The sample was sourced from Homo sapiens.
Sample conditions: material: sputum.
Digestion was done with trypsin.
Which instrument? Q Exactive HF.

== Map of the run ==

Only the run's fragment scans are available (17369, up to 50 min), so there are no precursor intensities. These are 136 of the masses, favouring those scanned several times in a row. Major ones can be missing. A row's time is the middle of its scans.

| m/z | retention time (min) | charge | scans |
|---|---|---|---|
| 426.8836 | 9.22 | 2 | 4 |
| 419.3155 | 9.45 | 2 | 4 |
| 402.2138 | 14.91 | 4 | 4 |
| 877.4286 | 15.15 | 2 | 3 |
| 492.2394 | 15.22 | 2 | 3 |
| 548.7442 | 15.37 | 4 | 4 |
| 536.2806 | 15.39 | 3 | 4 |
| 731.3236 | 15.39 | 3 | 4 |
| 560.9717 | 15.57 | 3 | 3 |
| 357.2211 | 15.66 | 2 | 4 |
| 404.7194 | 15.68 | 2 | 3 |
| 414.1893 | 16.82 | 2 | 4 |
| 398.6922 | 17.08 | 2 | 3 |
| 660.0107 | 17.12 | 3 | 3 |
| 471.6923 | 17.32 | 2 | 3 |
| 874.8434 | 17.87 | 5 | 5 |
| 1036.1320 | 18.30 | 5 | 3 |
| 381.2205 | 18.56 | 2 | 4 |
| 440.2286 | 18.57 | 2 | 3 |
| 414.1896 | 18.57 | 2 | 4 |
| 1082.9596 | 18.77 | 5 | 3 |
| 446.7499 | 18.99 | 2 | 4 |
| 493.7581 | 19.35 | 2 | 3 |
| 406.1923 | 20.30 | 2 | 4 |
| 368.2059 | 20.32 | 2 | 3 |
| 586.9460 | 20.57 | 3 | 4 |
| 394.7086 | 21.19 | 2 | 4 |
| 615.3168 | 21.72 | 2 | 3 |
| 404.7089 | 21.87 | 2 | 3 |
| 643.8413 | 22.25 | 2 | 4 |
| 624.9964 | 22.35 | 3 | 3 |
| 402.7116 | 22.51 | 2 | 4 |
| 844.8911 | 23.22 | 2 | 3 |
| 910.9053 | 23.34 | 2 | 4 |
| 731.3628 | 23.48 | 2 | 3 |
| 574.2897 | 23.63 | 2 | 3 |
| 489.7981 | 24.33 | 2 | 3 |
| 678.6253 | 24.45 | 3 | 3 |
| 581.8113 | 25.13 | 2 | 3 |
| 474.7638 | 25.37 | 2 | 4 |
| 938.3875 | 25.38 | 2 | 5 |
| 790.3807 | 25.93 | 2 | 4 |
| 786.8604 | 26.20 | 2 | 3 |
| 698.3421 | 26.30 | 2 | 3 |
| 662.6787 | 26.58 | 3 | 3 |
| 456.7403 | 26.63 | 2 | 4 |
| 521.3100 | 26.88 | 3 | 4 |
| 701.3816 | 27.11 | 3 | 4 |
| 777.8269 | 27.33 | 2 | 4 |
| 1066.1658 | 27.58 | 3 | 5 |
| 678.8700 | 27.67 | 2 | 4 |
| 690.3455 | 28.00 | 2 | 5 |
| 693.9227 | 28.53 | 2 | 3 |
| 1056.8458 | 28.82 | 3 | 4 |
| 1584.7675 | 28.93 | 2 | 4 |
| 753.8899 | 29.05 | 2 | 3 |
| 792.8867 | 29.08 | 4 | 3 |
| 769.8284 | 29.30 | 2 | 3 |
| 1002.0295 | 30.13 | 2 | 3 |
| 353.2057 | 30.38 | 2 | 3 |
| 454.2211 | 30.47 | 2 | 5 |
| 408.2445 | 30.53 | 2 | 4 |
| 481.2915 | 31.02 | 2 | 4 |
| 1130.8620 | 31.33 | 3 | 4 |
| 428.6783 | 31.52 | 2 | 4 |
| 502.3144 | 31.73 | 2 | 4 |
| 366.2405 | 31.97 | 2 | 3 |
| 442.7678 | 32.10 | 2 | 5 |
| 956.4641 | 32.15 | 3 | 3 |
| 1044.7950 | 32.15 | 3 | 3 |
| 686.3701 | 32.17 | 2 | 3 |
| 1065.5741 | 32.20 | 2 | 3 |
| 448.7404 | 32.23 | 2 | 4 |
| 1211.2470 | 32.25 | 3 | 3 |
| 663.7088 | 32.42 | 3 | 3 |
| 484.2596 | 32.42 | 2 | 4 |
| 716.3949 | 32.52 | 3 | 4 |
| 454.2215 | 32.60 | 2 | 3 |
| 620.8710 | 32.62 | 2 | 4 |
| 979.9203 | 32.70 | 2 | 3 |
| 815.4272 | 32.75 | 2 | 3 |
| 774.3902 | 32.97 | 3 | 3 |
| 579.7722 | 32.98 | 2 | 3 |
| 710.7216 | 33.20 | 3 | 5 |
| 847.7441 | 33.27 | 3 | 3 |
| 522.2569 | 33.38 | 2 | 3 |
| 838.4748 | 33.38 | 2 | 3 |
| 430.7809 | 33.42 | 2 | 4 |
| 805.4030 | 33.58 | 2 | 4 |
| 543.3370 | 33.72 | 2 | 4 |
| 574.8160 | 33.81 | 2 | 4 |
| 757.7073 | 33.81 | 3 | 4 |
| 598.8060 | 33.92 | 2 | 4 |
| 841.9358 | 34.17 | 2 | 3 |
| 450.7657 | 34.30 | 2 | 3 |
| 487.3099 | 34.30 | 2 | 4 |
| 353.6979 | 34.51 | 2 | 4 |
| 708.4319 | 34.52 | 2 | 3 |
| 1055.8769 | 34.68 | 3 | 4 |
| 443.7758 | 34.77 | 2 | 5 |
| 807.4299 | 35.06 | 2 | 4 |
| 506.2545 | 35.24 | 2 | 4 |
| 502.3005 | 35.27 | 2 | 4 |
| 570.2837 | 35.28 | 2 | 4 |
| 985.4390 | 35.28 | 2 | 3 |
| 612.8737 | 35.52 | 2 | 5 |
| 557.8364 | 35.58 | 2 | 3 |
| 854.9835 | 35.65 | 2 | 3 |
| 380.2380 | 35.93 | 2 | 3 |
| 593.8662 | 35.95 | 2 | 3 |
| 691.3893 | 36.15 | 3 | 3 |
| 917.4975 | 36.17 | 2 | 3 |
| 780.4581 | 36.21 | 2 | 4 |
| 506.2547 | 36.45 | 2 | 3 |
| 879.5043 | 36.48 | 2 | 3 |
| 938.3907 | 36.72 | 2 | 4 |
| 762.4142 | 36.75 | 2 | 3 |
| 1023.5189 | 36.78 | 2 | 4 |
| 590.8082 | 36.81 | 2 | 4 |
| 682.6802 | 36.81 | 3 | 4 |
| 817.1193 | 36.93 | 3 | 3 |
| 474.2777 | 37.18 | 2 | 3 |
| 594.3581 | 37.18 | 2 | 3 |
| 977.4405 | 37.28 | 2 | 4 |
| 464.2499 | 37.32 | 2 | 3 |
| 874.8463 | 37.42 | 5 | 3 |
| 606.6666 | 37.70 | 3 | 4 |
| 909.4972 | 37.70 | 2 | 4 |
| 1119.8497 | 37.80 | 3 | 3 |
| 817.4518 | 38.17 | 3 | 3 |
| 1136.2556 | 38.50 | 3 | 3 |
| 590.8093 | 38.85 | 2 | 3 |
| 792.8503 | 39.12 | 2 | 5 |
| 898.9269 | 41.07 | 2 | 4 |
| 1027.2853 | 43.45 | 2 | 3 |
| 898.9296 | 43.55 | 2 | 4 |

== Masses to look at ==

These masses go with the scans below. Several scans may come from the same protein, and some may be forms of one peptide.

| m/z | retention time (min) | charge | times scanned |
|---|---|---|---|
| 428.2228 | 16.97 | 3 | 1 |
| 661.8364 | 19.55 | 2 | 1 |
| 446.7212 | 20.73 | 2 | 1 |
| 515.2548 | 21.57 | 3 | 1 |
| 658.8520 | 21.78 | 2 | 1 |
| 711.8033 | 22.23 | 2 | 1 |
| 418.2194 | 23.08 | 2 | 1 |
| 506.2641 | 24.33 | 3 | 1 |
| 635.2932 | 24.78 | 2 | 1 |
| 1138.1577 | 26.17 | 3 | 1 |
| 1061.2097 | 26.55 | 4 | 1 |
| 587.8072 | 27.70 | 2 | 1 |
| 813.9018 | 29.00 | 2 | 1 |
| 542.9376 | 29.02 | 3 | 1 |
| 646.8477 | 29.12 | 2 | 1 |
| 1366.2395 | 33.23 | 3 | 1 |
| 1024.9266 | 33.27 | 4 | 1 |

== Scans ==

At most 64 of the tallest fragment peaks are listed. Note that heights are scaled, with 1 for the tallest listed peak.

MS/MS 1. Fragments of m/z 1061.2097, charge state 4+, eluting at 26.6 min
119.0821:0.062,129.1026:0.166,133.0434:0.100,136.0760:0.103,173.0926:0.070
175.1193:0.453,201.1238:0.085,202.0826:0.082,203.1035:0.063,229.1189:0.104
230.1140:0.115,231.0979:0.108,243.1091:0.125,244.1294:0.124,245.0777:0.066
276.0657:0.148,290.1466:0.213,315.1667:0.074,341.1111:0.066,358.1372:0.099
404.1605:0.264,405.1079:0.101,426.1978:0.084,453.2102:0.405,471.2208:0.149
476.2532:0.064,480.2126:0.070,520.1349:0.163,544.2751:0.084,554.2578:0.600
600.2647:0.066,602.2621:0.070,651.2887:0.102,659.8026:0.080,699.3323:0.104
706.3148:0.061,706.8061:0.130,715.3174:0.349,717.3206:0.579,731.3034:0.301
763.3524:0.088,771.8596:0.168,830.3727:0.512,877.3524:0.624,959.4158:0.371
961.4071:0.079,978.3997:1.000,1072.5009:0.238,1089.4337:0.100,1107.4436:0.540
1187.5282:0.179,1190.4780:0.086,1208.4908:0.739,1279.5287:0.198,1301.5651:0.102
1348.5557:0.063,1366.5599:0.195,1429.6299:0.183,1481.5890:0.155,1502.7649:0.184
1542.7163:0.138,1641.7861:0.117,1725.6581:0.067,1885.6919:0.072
Peak assignments:
y_1 +R 175.1193
y_2 +D 290.1466
y_3 +Y 453.2102
y_4 +T 554.2578
y_5 +Y 717.3206
y_6 +C[+57.0215] 877.3524
y_7 +T 978.3997
y_8 +E 1107.4436
y_9 +T 1208.4908
y_10 +A 1279.5287
y_11 +S 1366.5599
y_12 +D 1481.5890
y_14 +DE 1725.6581
y_15 +C[+57.0215] 1885.6919
b_3 +KC[+57.0215]D 404.1605
b_5 +PT 602.2621
b_6 +E 731.3034
b_7 +V 830.3727
b_8 +E 959.4158
b_8^2+ 480.2126
b_9 +L 1072.5009
b_10 +D 1187.5282
b_11 +N 1301.5651
b_11^2+ 651.2887
b_12 +Q 1429.6299
b_12^2+ 715.3174
b_13 +I 1542.7163
b_13^2+ 771.8596
b_14 +V 1641.7861
y_8-18 1089.4337
y_9-18 1190.4780
y_11-18 1348.5557
b_12-18^2+ 706.3148
b_12-17^2+ 706.8061
b_13-17^2+ 763.3524
int(TA) 173.0926
int(VT) 201.1238
int(SN) 202.0826
int(TE-28) 203.1035
int(EV) 229.1189
int(TQ) 230.1140
int(TE) 231.0979
int(NQ) 243.1091
int(DE) 245.0777
int(C[+57.0215]D) 276.0657
int(SNI) 315.1667
int(DNQ) 358.1372
int(C[+57.0215]DE) 405.1079
int(LDNQ) 471.2208
int(C[+57.0215]DED) 520.1349
C(cam) immonium 133.0434
Y immonium 136.0760
Peptide call: KC[+57.0215]DPTEVELDNQIVTATQSNIC[+57.0215]DEDSATETC[+57.0215]YTYDR (firm)
From: Immunoglobulin J chain (JCHAIN, P01591)

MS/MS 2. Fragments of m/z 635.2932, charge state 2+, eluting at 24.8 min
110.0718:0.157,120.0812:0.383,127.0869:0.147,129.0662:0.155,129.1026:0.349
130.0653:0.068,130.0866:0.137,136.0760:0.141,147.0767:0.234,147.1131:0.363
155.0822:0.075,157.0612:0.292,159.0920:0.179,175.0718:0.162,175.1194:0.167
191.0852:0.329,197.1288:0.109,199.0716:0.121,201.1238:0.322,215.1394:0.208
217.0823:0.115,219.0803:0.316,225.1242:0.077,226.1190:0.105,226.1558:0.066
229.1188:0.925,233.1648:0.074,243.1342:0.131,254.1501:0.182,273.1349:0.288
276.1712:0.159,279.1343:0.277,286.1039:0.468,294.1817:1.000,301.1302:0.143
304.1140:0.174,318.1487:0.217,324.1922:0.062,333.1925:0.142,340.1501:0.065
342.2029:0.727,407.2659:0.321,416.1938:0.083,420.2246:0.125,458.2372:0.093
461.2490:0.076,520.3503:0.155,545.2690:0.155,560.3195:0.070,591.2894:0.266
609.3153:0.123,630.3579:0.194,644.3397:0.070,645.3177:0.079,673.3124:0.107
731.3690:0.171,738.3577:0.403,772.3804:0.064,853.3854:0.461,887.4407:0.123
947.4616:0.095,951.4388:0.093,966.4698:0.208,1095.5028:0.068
Peak assignments:
y_1 +K 147.1131
y_2 +W 333.1925
y_3 +S 420.2246
y_5 +GN 591.2894
y_6 +F 738.3577
y_7 +D 853.3854
y_8 +L 966.4698
y_9 +E 1095.5028
b_2 +SS 175.0718
b_3 +E 304.1140
y_1-18 129.1026
y_1-17 130.0866
b_2-18 157.0612
b_3-18 286.1039
a_2 147.0767
F immonium 120.0812
W immonium 159.0920
Peptide call: SSELDFGNSWK (firm)
From: Mucin-2 (MUC2, Q02817)

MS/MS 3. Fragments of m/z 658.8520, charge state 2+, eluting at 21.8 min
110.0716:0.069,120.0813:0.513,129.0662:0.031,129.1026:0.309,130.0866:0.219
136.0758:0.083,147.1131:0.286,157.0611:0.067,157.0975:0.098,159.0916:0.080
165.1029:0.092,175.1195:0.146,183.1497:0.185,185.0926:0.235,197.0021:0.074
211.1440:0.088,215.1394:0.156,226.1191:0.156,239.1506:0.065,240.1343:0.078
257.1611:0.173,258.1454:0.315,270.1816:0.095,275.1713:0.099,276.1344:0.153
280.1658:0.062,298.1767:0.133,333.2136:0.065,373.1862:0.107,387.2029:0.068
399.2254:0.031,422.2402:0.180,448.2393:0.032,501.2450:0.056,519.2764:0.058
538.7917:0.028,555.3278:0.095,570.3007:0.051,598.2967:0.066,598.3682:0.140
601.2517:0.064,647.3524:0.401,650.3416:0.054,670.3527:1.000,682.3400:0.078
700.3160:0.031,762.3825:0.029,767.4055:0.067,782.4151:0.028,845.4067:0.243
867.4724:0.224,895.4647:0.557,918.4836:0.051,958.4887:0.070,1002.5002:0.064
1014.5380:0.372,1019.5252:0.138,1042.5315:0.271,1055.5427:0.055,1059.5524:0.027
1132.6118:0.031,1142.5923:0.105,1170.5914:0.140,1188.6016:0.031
Peak assignments:
y_1 +K 147.1131
y_2 +Q 275.1713
y_3 +F 422.2402
y_5 +PQ 647.3524
y_6 +D 762.3825
y_7 +R 918.4836
y_8 +T 1019.5252
y_9 +L 1132.6118
b_2 +[+42.0106]-AA 185.0926
b_3 +L 298.1767
b_4 +T 399.2254
b_5 +R 555.3278
b_6 +D 670.3527
b_7 +P 767.4055
b_8 +Q 895.4647
b_8^2+ 448.2393
b_9 +F 1042.5315
b_10 +Q 1170.5914
y_1-18 129.1026
y_1-17 130.0866
y_2-18 257.1611
y_2-17 258.1454
y_8-17 1002.5002
b_3-18 280.1658
a_2 157.0975
a_3 270.1816
a_8 867.4724
a_9 1014.5380
a_10 1142.5923
prec-17^2+ 650.3416
int(LT) 215.1394
int(PQ) 226.1191
int(QF) 276.1344
int(TRD) 373.1862
int(PQFQ) 501.2450
F immonium 120.0813
Peptide call: [+42.0106]-AALTRDPQFQK (firm)
From: Glucose-6-phosphate isomerase (GPI, P06744)

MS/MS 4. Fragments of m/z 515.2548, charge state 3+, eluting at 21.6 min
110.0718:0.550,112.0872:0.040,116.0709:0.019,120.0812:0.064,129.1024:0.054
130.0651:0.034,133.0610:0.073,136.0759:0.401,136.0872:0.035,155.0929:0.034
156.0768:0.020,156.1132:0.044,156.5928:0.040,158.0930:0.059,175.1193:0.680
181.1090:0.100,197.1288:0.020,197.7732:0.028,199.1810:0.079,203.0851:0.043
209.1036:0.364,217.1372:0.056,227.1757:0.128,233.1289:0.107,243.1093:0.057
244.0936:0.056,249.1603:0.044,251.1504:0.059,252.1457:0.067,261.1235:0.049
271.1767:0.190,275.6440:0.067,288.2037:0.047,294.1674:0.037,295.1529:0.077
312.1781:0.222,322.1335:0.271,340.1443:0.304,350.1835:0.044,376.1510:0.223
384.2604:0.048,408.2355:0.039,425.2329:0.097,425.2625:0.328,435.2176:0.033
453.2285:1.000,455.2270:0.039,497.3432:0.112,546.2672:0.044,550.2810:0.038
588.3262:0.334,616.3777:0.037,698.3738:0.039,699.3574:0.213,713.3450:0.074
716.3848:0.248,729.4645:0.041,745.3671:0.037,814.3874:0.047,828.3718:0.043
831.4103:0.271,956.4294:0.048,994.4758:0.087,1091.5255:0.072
Peak assignments:
y_1 +R 175.1193
y_2 +H 312.1781
y_2^2+ 156.5928
y_3 +L 425.2625
y_4 +Y 588.3262
y_5 +Q 716.3848
y_6 +D 831.4103
y_7 +Y 994.4758
y_8 +P 1091.5255
y_8^2+ 546.2672
b_2 +HA 209.1036
b_3 +M 340.1443
b_4 +L 453.2285
b_5 +P 550.2810
b_5^2+ 275.6440
b_6 +Y 713.3450
b_7 +D 828.3718
b_8 +Q 956.4294
y_1-17 158.0930
y_2-18 294.1674
y_2-17 295.1529
y_3-17 408.2355
y_5-17 699.3574
y_5-17^2+ 350.1835
y_6-17 814.3874
b_3-18 322.1335
b_4-18 435.2176
a_2 181.1090
a_4 425.2329
int(AM) 203.0851
int(PY-28) 233.1289
int(DQ) 244.0936
int(LH) 251.1504
int(PY) 261.1235
int(PYD) 376.1510
H immonium 110.0718
R-17 immonium 112.0872
Y immonium 136.0759
Peptide call: HAMLPYDQYLHR (firm)
From: Glucose-6-phosphate isomerase (GPI, P06744)

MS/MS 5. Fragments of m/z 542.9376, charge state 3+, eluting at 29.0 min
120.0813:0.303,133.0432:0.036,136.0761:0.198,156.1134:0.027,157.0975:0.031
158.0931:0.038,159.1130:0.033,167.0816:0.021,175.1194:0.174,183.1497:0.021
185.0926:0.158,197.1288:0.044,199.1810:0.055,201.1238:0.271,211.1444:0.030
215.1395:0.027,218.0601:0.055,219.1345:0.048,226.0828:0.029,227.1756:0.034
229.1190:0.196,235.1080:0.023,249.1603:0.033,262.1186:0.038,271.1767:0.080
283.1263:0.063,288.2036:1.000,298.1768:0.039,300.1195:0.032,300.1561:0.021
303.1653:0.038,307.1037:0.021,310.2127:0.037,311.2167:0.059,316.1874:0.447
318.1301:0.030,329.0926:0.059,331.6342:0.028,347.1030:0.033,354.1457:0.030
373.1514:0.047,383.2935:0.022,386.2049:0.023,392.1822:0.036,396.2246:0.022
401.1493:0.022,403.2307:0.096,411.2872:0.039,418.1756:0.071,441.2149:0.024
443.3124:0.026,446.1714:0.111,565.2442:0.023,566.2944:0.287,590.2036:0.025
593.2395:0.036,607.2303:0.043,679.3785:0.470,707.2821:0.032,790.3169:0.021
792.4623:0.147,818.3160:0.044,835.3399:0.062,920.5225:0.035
Peak assignments:
y_1 +R 175.1194
y_2 +I 288.2036
y_3 +D 403.2307
y_4 +Y 566.2944
y_5 +L 679.3785
y_6 +L 792.4623
y_7 +Q 920.5225
b_2 +VE 229.1190
b_4 +GC[+57.0215] 446.1714
b_5 +F 593.2395
b_6 +N 707.2821
b_7 +Q 835.3399
y_1-17 158.0931
y_2-17 271.1767
y_3-17 386.2049
b_7-17 818.3160
a_2 201.1238
a_4 418.1756
a_5 565.2442
int(LL-28) 199.1810
int(GC[+57.0215]) 218.0601
int(LL) 227.1756
int(FN) 262.1186
int(EGC[+57.0215]-18) 329.0926
int(EGC[+57.0215]) 347.1030
int(LYD) 392.1822
F immonium 120.0813
C(cam) immonium 133.0432
Y immonium 136.0761
Peptide call: VEGC[+57.0215]FNQLLYDIR (firm)
From: Tetraspanin-1 (TSPAN1, O60635)

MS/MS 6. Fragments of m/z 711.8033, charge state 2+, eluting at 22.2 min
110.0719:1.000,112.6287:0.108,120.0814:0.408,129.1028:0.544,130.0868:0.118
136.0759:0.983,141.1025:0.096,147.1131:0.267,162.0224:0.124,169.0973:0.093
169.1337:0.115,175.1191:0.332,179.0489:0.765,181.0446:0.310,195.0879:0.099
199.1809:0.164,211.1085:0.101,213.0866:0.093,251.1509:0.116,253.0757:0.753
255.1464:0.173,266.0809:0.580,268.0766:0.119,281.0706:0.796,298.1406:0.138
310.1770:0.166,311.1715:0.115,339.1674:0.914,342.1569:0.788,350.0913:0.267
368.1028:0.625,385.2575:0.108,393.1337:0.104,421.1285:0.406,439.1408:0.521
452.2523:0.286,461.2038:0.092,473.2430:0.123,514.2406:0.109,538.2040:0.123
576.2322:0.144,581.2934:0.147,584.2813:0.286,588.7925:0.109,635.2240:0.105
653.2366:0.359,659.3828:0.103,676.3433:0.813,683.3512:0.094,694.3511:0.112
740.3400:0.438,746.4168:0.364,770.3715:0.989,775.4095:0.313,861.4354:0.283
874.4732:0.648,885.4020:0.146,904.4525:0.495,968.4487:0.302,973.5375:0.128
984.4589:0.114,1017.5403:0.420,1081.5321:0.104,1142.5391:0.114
Peak assignments:
y_1 +K 147.1131
y_2 +Y 310.1770
y_3 +Y 473.2430
y_6 +PAE 770.3715
y_7 +D 885.4020
y_10 +SAV 1142.5391
b_2 +C[+39.9949]H 281.0706
b_3 +S 368.1028
b_4 +A 439.1408
b_5 +V 538.2040
b_6 +D 653.2366
y_1-18 129.1028
y_1-17 130.0868
b_3-18 350.0913
b_4-18 421.1285
b_6-18 635.2240
a_2 253.0757
int(PA-28) 141.1025
int(PA) 169.0973
int(DP) 213.0866
int(PAE) 298.1406
int(PAEY) 461.2038
H immonium 110.0719
Y immonium 136.0759
Peptide call: C[+39.9949]HSAVDPAEYYK (fair)
From: Mucin-2 (MUC2, Q02817), if the peptide is right

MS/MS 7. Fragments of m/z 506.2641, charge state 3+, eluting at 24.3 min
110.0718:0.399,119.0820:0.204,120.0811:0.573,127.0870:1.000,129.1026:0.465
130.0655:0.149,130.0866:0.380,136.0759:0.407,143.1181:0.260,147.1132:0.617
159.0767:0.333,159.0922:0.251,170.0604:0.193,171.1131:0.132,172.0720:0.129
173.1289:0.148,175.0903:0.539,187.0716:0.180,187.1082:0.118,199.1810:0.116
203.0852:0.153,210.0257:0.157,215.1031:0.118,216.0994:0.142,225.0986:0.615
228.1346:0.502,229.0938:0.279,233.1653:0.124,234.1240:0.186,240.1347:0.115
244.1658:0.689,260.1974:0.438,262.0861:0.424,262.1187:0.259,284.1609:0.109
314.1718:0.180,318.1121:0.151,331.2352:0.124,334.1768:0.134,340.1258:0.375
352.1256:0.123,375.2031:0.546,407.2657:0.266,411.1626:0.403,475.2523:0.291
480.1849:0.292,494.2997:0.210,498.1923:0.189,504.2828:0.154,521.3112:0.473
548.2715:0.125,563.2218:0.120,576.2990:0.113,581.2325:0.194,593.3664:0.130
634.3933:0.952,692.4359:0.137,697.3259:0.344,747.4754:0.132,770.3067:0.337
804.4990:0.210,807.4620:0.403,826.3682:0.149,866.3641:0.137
Peak assignments:
y_1 +K 147.1132
y_2 +I 260.1974
y_3 +F 407.2657
y_4 +N 521.3112
y_5 +I 634.3933
y_6 +L 747.4754
y_7 +G 804.4990
b_2 +SH 225.0986
b_3 +D 340.1258
b_4 +A 411.1626
b_5 +S 498.1923
b_8 +TNG 770.3067
y_1-18 129.1026
y_1-17 130.0866
y_4-17 504.2828
b_5-18 480.1849
b_6-18 581.2325
b_9-17 866.3641
int(INF) 375.2031
H immonium 110.0718
F immonium 120.0811
Peptide call: SHDASTNGLINFIK (firm)
From: Glucose-6-phosphate isomerase (GPI, P06744)

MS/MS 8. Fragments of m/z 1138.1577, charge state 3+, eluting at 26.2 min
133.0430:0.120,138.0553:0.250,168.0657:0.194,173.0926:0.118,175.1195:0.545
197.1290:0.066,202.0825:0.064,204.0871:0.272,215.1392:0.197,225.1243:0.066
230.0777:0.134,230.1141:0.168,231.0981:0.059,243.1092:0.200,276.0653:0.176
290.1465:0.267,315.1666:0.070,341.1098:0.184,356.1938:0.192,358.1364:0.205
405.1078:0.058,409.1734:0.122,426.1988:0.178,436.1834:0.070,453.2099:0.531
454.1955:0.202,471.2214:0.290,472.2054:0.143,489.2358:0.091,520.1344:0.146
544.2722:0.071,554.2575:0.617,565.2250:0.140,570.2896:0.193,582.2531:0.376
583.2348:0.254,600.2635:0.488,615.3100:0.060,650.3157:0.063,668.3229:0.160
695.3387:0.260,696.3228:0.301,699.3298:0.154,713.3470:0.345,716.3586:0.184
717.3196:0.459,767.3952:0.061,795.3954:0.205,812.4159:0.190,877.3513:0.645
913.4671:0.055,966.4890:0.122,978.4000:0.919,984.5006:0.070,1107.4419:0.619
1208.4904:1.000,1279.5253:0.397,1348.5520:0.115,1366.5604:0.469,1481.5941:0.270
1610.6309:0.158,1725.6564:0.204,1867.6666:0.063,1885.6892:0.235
Relative to scan 1, this peptide measures about 829.36 Da lighter. Shared peaks include scan 1's y_7, y_8, y_9, y_10, y_11, y_12, y_14 and y_15. Shifted by that mass: that scan's b_11 to 472.2054 (b_4 here), b_12 to 600.2635 (b_5 here), b_13 to 713.3470 (b_6 here), b_14 to 812.4159 (b_7 here).
Peak assignments:
y_1 +R 175.1195
y_2 +D 290.1465
y_3 +Y 453.2099
y_4 +T 554.2575
y_5 +Y 717.3196
y_6 +C[+57.0215] 877.3513
y_7 +T 978.4000
y_8 +E 1107.4419
y_9 +T 1208.4904
y_10 +A 1279.5253
y_11 +S 1366.5604
y_12 +D 1481.5941
y_13 +E 1610.6309
y_14 +D 1725.6564
y_15 +C[+57.0215] 1885.6892
b_4 472.2054
b_5 +Q 600.2635
b_6 +I 713.3470
b_7 +V 812.4159
b_8 +T 913.4671
b_9 +A 984.5006
y_3-17 436.1834
y_11-18 1348.5520
y_15-18 1867.6666
b_2-18 225.1243
b_4-18 454.1955
b_5-18 582.2531
b_5-17 583.2348
b_6-18 695.3387
b_6-17 696.3228
b_7-17 795.3954
b_9-18 966.4890
a_2 215.1392
int(TA) 173.0926
int(SN) 202.0825
int(DN) 230.0777
int(TQ) 230.1141
int(TE) 231.0981
int(NQ) 243.1092
int(C[+57.0215]D) 276.0653
int(SNI) 315.1666
int(NQI) 356.1938
int(DNQ) 358.1364
int(C[+57.0215]DE) 405.1078
int(LDNQ) 471.2214
int(C[+57.0215]DED) 520.1344
C(cam) immonium 133.0430
Peptide call: ELDNQIVTATQSNIC[+57.0215]DEDSATETC[+57.0215]YTYDR (firm)
From: Immunoglobulin J chain (JCHAIN, P01591)

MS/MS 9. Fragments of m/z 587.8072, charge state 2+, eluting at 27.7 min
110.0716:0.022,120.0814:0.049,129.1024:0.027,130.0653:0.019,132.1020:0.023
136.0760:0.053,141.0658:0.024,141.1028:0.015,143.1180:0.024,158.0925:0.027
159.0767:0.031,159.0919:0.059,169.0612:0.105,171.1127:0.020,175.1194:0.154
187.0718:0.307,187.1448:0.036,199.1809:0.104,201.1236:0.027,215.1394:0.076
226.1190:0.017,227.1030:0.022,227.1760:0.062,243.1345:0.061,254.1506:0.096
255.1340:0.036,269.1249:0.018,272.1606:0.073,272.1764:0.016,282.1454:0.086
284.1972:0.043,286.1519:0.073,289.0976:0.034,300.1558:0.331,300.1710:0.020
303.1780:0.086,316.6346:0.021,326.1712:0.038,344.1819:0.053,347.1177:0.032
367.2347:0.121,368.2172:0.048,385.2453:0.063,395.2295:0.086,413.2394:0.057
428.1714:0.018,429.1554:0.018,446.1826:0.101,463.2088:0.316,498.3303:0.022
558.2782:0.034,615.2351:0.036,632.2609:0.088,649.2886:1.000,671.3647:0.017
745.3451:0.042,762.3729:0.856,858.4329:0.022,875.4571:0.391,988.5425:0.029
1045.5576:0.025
Peak assignments:
y_1 +R 175.1194
y_2 +Q 303.1780
y_3 +C[+57.0215] 463.2088
y_4 +W 649.2886
y_5 +L 762.3729
y_6 +L 875.4571
y_7 +L 988.5425
y_8 +G 1045.5576
b_2 +EG 187.0718
b_3 +L 300.1558
b_4 +L 413.2394
y_1-17 158.0925
y_2-17 286.1519
y_3-17 446.1826
y_4-17 632.2609
y_4-17^2+ 316.6346
y_5-17 745.3451
y_6-17 858.4329
b_2-18 169.0612
b_3-18 282.1454
b_4-18 395.2295
a_2 159.0767
a_3 272.1606
a_4 385.2453
int(GL-28) 143.1180
int(GL) 171.1127
int(LL-28) 199.1809
int(LL) 227.1760
int(LW-28) 272.1764
int(GLL) 284.1972
int(C[+57.0215]Q) 289.0976
int(LW) 300.1710
int(WC[+57.0215]) 347.1177
W immonium 159.0919
Peptide call: EGLLLWC[+57.0215]QR (firm)
From: Alpha-actinin-1 (ACTN1, P12814) (or a close relative)

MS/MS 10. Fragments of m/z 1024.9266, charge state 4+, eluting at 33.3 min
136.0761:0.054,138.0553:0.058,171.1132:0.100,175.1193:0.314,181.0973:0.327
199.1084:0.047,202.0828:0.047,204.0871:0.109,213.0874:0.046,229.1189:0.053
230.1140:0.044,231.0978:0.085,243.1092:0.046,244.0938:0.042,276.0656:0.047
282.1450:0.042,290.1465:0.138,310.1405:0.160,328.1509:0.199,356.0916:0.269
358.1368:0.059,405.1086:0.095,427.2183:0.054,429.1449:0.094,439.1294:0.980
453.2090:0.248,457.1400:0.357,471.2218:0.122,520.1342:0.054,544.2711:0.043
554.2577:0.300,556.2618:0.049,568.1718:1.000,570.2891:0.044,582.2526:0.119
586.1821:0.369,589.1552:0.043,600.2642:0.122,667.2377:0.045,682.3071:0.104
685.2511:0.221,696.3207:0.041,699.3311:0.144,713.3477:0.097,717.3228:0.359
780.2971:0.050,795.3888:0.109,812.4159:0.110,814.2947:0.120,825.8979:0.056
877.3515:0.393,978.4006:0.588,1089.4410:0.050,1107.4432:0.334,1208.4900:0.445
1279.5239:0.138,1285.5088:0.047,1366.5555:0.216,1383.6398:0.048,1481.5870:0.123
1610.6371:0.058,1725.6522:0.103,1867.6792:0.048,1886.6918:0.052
Against scan 1, this peptide measures about 145.13 Da lighter. Recurring here: scan 1's y_6, y_7, y_8, y_9, y_10, y_11, y_12 and y_14. Shifted by that mass: that scan's b_5 to 457.1400 (b_4 here), b_6 to 586.1821 (b_5 here), b_7 to 685.2511 (b_6 here), b_8 to 814.2947 (b_7 here).
Peak assignments:
y_1 +R 175.1193
y_2 +D 290.1465
y_3 +Y 453.2090
y_4 +T 554.2577
y_5 +Y 717.3228
y_6 +C[+57.0215] 877.3515
y_7 +T 978.4006
y_8 +E 1107.4432
y_9 +T 1208.4900
y_10 +A 1279.5239
y_11 +S 1366.5555
y_12 +D 1481.5870
y_13 +E 1610.6371
y_14 +D 1725.6522
b_3 +C[+39.9949]DP 356.0916
b_4 +T 457.1400
b_5 +E 586.1821
b_6 +V 685.2511
b_7 +E 814.2947
y_8-18 1089.4410
y_15-18 1867.6792
b_4-18 439.1294
b_5-18 568.1718
b_6-18 667.2377
a_4 429.1449
int(PT-28) 171.1132
int(PT-18) 181.0973
int(PT) 199.1084
int(SN) 202.0828
int(DP) 213.0874
int(EV) 229.1189
int(TQ) 230.1140
int(TE) 231.0978
int(NQ) 243.1092
int(C[+57.0215]D) 276.0656
int(PTE-18) 310.1405
int(PTE) 328.1509
int(DNQ) 358.1368
int(C[+57.0215]DE) 405.1086
int(PTEV) 427.2183
int(LDNQ) 471.2218
int(C[+57.0215]DED) 520.1342
int(PTEVE) 556.2618
Y immonium 136.0761
Peptide call: C[+39.9949]DPTEVELDNQIVTATQSNIC[+57.0215]DEDSATETC[+57.0215]YTYDR (fair)
From: Immunoglobulin J chain (JCHAIN, P01591), if the peptide is right

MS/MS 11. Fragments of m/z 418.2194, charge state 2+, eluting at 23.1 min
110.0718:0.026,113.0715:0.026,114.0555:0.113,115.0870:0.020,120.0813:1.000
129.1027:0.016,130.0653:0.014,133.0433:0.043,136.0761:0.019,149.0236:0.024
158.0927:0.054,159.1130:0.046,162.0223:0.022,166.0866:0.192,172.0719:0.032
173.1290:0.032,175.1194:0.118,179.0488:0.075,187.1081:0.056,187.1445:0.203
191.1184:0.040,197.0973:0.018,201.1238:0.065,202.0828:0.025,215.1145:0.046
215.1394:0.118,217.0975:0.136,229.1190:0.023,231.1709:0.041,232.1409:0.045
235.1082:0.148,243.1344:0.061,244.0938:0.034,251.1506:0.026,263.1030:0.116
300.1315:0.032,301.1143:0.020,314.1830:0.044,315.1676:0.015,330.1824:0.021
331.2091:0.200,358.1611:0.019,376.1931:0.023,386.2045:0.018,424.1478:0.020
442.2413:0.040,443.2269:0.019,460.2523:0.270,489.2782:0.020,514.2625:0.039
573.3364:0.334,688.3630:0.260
Peak assignments:
y_1 +R 175.1194
y_2 +G 232.1409
y_3 +V 331.2091
y_4 +E 460.2523
y_5 +I 573.3364
y_6 +D 688.3630
b_2 +FD 263.1030
y_1-17 158.0927
y_2-17 215.1145
y_3-17 314.1830
y_4-18 442.2413
y_4-17 443.2269
a_2 235.1082
int(DI-28) 201.1238
int(IE-28) 215.1394
int(DI) 229.1190
int(IE) 243.1344
int(DIE) 358.1611
F immonium 120.0813
Peptide call: FDIEVGR (firm)
From: Cystatin-SA (CST2, P09228)

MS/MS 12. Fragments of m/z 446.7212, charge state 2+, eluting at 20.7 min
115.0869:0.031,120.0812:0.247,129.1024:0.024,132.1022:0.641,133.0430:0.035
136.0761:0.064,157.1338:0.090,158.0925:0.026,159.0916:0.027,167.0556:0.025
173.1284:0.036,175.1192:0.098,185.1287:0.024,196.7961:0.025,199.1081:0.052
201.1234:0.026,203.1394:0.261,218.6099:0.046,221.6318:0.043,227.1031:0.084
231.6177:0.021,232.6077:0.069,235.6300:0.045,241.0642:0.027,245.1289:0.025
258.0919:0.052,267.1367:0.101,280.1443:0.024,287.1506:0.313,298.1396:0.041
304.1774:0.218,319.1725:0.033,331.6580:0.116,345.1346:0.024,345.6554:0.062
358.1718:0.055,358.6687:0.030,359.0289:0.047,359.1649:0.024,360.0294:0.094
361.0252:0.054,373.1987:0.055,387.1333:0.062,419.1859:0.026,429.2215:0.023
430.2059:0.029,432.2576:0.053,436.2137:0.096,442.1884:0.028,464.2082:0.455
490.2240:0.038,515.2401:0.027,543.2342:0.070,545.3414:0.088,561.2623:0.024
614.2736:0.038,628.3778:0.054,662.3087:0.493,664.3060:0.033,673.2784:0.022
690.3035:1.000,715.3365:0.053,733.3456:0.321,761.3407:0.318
Peak assignments:
y_1 +I 132.1022
y_2 +A 203.1394
b_2 +FR 304.1774
b_3 +C[+57.0215] 464.2082
b_4 +P 561.2623
b_5 +E 690.3035
b_5^2+ 345.6554
b_6 +A 761.3407
y_2-18 185.1287
b_2-17 287.1506
b_5-17 673.2784
a_3 436.2137
a_5 662.3087
a_6 733.3456
int(PE-28) 199.1081
int(PE) 227.1031
int(C[+57.0215]P) 258.0919
int(PEA) 298.1396
int(C[+57.0215]PE) 387.1333
int(RC[+57.0215]PE) 543.2342
F immonium 120.0812
C(cam) immonium 133.0430
Peptide call: FRC[+57.0215]PEAI (tentative); else FRC[+57.0215]PEAL (tentative)
From: Actin, cytoplasmic 2 (ACTG1, P63261) (or a close relative)

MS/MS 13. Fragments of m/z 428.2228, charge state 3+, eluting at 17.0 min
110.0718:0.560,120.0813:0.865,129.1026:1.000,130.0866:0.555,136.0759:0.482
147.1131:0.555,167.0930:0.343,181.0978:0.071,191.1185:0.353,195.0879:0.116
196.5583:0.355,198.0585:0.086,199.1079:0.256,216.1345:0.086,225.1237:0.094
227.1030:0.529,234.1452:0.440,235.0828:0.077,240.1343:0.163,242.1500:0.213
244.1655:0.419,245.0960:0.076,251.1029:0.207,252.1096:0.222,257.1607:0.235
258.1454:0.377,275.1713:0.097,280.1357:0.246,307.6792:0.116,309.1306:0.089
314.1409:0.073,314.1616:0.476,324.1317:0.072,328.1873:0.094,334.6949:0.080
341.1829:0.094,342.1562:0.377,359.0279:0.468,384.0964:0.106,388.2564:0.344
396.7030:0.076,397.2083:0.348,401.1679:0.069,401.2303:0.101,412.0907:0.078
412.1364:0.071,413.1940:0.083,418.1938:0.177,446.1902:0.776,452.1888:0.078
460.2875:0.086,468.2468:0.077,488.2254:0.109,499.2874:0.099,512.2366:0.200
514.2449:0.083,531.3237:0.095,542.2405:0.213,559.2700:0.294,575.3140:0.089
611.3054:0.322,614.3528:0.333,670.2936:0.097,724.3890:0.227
Peak assignments:
y_1 +K 147.1131
y_2 +S 234.1452
y_3 +Y 397.2083
y_3^2+ 199.1079
y_4 +D 512.2366
y_5 +V 611.3054
y_6 +L 724.3890
b_2 +NH 252.1096
b_3 +G 309.1306
b_4 +H 446.1902
b_5 +I 559.2700
y_1-18 129.1026
y_1-17 130.0866
y_2-18 216.1345
b_2-17 235.0828
a_4 418.1938
int(LVD) 328.1873
H immonium 110.0718
Y immonium 136.0759
Peptide call: NHGHILVDYSK (firm)
From: Glucose-6-phosphate isomerase (GPI, P06744)

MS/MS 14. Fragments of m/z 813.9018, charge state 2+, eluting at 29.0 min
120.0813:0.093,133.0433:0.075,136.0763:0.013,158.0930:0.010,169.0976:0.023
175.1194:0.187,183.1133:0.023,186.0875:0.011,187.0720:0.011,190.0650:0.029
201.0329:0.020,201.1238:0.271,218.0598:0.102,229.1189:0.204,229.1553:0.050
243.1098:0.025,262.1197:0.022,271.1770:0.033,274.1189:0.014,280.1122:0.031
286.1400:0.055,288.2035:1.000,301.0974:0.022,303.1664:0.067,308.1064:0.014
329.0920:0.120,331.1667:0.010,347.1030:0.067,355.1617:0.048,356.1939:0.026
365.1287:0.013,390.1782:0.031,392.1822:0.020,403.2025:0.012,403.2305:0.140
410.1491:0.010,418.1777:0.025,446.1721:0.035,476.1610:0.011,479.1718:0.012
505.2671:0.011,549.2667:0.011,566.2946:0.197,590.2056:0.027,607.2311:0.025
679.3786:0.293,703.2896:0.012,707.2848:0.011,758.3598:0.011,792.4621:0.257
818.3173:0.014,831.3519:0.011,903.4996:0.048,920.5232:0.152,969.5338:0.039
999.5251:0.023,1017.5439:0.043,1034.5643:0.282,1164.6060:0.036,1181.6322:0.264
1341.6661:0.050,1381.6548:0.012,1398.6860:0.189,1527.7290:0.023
Same neutral mass as scan 5, in a different charge state and at about the same time. Shared peaks include that scan's b_6, y_1, y_2, y_3, y_4, y_5, y_6 and y_7.
Peak assignments:
y_1 +R 175.1194
y_2 +I 288.2035
y_3 +D 403.2305
y_4 +Y 566.2946
y_5 +L 679.3786
y_6 +L 792.4621
y_7 +Q 920.5232
y_8 +N 1034.5643
y_9 +F 1181.6322
y_10 +C[+57.0215] 1341.6661
y_11 +G 1398.6860
y_12 +E 1527.7290
b_2 +VE 229.1189
b_3 +G 286.1400
b_4 +C[+57.0215] 446.1721
b_6 +FN 707.2848
y_1-17 158.0930
y_2-17 271.1770
y_4-17 549.2667
y_7-17 903.4996
y_8-17 1017.5439
y_9-17 1164.6060
y_11-17 1381.6548
b_7-17 818.3173
a_2 201.1238
a_4 418.1777
int(EG) 187.0720
int(GC[+57.0215]-28) 190.0650
int(GC[+57.0215]) 218.0598
int(NQ) 243.1098
int(FN) 262.1197
int(C[+57.0215]F-28) 280.1122
int(C[+57.0215]F) 308.1064
int(EGC[+57.0215]-18) 329.0920
int(EGC[+57.0215]) 347.1030
int(NQL) 356.1939
int(GC[+57.0215]F) 365.1287
int(FNQ) 390.1782
int(LYD) 392.1822
int(GC[+57.0215]FN) 479.1718
int(LLYD) 505.2671
F immonium 120.0813
C(cam) immonium 133.0433
Y immonium 136.0763
Peptide call: VEGC[+57.0215]FNQLLYDIR (firm)
From: Tetraspanin-1 (TSPAN1, O60635)

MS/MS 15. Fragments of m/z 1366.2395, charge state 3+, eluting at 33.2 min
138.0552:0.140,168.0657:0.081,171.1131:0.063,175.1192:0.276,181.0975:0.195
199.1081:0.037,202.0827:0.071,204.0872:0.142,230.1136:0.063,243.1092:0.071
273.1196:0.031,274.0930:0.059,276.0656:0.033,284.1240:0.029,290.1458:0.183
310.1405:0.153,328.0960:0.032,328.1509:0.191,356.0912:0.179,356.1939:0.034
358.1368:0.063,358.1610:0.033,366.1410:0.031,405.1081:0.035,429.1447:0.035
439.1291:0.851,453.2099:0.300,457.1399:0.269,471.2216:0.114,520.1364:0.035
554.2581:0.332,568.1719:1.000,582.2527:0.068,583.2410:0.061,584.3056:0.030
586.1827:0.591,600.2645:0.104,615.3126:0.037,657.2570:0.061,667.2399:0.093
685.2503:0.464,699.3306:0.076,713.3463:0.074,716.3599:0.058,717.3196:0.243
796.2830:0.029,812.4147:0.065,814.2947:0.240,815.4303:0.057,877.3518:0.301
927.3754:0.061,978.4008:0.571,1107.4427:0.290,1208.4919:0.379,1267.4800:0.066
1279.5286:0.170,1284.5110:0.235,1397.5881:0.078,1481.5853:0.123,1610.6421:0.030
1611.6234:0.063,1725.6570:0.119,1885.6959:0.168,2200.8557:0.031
Compared with scan 1, this peptide measures about 145.11 Da lighter. Recurring here: that scan's y_6, y_7, y_8, y_9, y_10, y_12, y_14 and y_15. Moved by the same mass: that scan's b_5 to 457.1399 (b_4 here), b_6 to 586.1827 (b_5 here), b_7 to 685.2503 (b_6 here), b_8 to 814.2947 (b_7 here), b_9 to 927.3754 (b_8 here).
Peak assignments:
y_1 +R 175.1192
y_2 +D 290.1458
y_3 +Y 453.2099
y_4 +T 554.2581
y_5 +Y 717.3196
y_6 +C[+57.0215] 877.3518
y_7 +T 978.4008
y_8 +E 1107.4427
y_9 +T 1208.4919
y_10 +A 1279.5286
y_12 +DS 1481.5853
y_13 +E 1610.6421
y_14 +D 1725.6570
y_15 +C[+57.0215] 1885.6959
b_3 +C[+39.9949]DP 356.0912
b_4 +T 457.1399
b_5 +E 586.1827
b_6 +V 685.2503
b_7 +E 814.2947
b_8 +L 927.3754
b_11 +DNQ 1284.5110
b_12 +I 1397.5881
y_2-17 273.1196
b_4-18 439.1291
b_5-18 568.1719
b_6-18 667.2399
b_7-18 796.2830
b_11-17 1267.4800
a_3 328.0960
a_4 429.1447
a_6 657.2570
int(PT-28) 171.1131
int(PT-18) 181.0975
int(PT) 199.1081
int(SN) 202.0827
int(TQ) 230.1136
int(NQ) 243.1092
int(C[+57.0215]D) 276.0656
int(PTE-18) 310.1405
int(PTE) 328.1509
int(NQI) 356.1939
int(DNQ) 358.1368
int(EVE) 358.1610
int(C[+57.0215]DE) 405.1081
int(LDNQ) 471.2216
int(C[+57.0215]DED) 520.1364
Peptide call: C[+39.9949]DPTEVELDNQIVTATQSNIC[+57.0215]DEDSATETC[+57.0215]YTYDR (fair)
From: Immunoglobulin J chain (JCHAIN, P01591), if the peptide is right

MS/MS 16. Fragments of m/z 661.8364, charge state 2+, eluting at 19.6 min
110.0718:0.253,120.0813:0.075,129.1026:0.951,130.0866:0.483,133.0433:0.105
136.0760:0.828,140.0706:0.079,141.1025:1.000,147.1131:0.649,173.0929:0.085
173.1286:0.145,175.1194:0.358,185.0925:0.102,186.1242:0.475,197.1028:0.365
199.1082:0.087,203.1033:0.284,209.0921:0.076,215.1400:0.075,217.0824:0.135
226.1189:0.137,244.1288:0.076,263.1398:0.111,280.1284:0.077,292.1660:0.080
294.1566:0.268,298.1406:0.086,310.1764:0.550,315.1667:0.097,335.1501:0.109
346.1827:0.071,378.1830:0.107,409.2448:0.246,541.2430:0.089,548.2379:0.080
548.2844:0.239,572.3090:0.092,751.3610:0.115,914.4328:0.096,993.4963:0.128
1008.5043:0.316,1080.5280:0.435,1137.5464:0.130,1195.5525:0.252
Peak assignments:
y_1 +K 147.1131
y_2 +Y 310.1764
y_3 +V 409.2448
y_4 +Y 572.3090
y_8 1008.5043
y_9 +E 1137.5464
b_1 +[+57.0215]-K 186.1242
b_2 +E 315.1667
b_6 751.3610
b_7 +Y 914.4328
y_1-18 129.1026
y_1-17 130.0866
y_2-18 292.1660
b_2-17 298.1406
b_4-17 548.2379
int(ES) 217.0824
int(VY) 263.1398
Y immonium 136.0760
Peptide call: [+57.0215]-KESYSVYVYK (good)
From: Histone H2B type 1-D (H2BC5, P58876) (or a close relative)

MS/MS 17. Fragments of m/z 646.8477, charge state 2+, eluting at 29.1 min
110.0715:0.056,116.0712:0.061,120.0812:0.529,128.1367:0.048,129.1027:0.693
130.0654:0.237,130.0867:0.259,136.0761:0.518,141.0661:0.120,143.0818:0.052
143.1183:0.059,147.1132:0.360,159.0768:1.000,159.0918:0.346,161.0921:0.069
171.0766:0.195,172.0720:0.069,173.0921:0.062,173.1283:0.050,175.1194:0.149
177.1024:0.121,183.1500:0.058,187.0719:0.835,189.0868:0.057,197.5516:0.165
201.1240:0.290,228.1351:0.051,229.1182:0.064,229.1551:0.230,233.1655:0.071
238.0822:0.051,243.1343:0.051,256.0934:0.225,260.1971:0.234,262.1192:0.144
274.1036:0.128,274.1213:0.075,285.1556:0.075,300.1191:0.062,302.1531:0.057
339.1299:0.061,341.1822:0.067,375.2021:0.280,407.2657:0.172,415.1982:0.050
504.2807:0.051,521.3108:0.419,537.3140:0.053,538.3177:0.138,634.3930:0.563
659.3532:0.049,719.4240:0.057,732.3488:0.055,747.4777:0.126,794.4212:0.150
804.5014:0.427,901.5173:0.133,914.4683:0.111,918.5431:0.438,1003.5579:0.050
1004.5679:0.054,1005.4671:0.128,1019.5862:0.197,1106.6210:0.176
Relative to scan 7, this peptide measures about 224.09 Da lighter. Shared peaks include scan 7's y_1, y_2, y_3, y_4, y_5, y_6 and y_7. Moved by the same mass: scan 7's b_4 to 187.0719 (b_2 here), b_5 to 274.1036 (b_3 here).
Peak assignments:
y_1 +K 147.1132
y_2 +I 260.1971
y_3 +F 407.2657
y_4 +N 521.3108
y_5 +I 634.3930
y_6 +L 747.4777
y_7 +G 804.5014
y_8 +N 918.5431
y_9 +T 1019.5862
y_10 +S 1106.6210
b_2 +DA 187.0719
b_3 +S 274.1036
y_1-18 129.1027
y_1-17 130.0867
y_4-17 504.2807
y_8-17 901.5173
b_3-18 256.0934
a_2 159.0768
int(ST-28) 161.0921
int(ST-18) 171.0766
int(NG) 172.0720
int(ST) 189.0868
int(IN) 228.1351
int(NF) 262.1192
int(NGL) 285.1556
int(INF) 375.2021
F immonium 120.0812
Peptide call: DASTNGLINFIK (firm)
From: Glucose-6-phosphate isomerase (GPI, P06744)

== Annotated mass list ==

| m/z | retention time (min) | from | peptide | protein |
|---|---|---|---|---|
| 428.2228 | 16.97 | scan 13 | NHGHILVDYSK | GPI |
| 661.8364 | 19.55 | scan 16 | [+57.0215]-KESYSVYVYK | H2BC5 (or a close relative) |
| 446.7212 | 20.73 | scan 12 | FRC[+57.0215]PEAI (I or L uncertain) | ACTG1 (or a close relative) |
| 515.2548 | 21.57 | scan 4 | HAMLPYDQYLHR | GPI |
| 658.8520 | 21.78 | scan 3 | [+42.0106]-AALTRDPQFQK | GPI |
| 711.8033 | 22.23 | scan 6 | C[+39.9949]HSAVDPAEYYK (uncertain) | MUC2, if the peptide is right |
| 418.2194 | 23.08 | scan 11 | FDIEVGR | CST2 |
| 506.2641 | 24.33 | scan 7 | SHDASTNGLINFIK | GPI |
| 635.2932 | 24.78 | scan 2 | SSELDFGNSWK | MUC2 |
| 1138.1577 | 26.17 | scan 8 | ELDNQIVTATQSNIC[+57.0215]DEDSATETC[+57.0215]YTYDR | JCHAIN |
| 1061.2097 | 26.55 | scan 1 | KC[+57.0215]DPTEVELDNQIVTATQSNIC[+57.0215]DEDSATETC[+57.0215]YTYDR | JCHAIN |
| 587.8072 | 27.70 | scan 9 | EGLLLWC[+57.0215]QR | ACTN1 (or a close relative) |
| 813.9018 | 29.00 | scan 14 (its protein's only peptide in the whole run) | VEGC[+57.0215]FNQLLYDIR | TSPAN1 (rests on one peptide) |
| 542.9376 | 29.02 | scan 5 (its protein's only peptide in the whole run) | VEGC[+57.0215]FNQLLYDIR | TSPAN1 (rests on one peptide) |
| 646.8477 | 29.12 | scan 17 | DASTNGLINFIK | GPI |
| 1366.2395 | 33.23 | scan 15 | C[+39.9949]DPTEVELDNQIVTATQSNIC[+57.0215]DEDSATETC[+57.0215]YTYDR (uncertain) | JCHAIN, if the peptide is right |
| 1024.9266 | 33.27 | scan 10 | C[+39.9949]DPTEVELDNQIVTATQSNIC[+57.0215]DEDSATETC[+57.0215]YTYDR (uncertain) | JCHAIN, if the peptide is right |

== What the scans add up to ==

- Scans 1 and 8: 2 peptides of Immunoglobulin J chain (JCHAIN, P01591). These scans cover residues 93-128 of its 159 residues. Scans 10 and 15 may belong here too.
- Scans 3, 4, 7, 13 and 17: 5 peptides of Glucose-6-phosphate isomerase (GPI, P06744). These scans cover residues 2-12, 47-57, 336-347 and 537-550 of its 558 residues.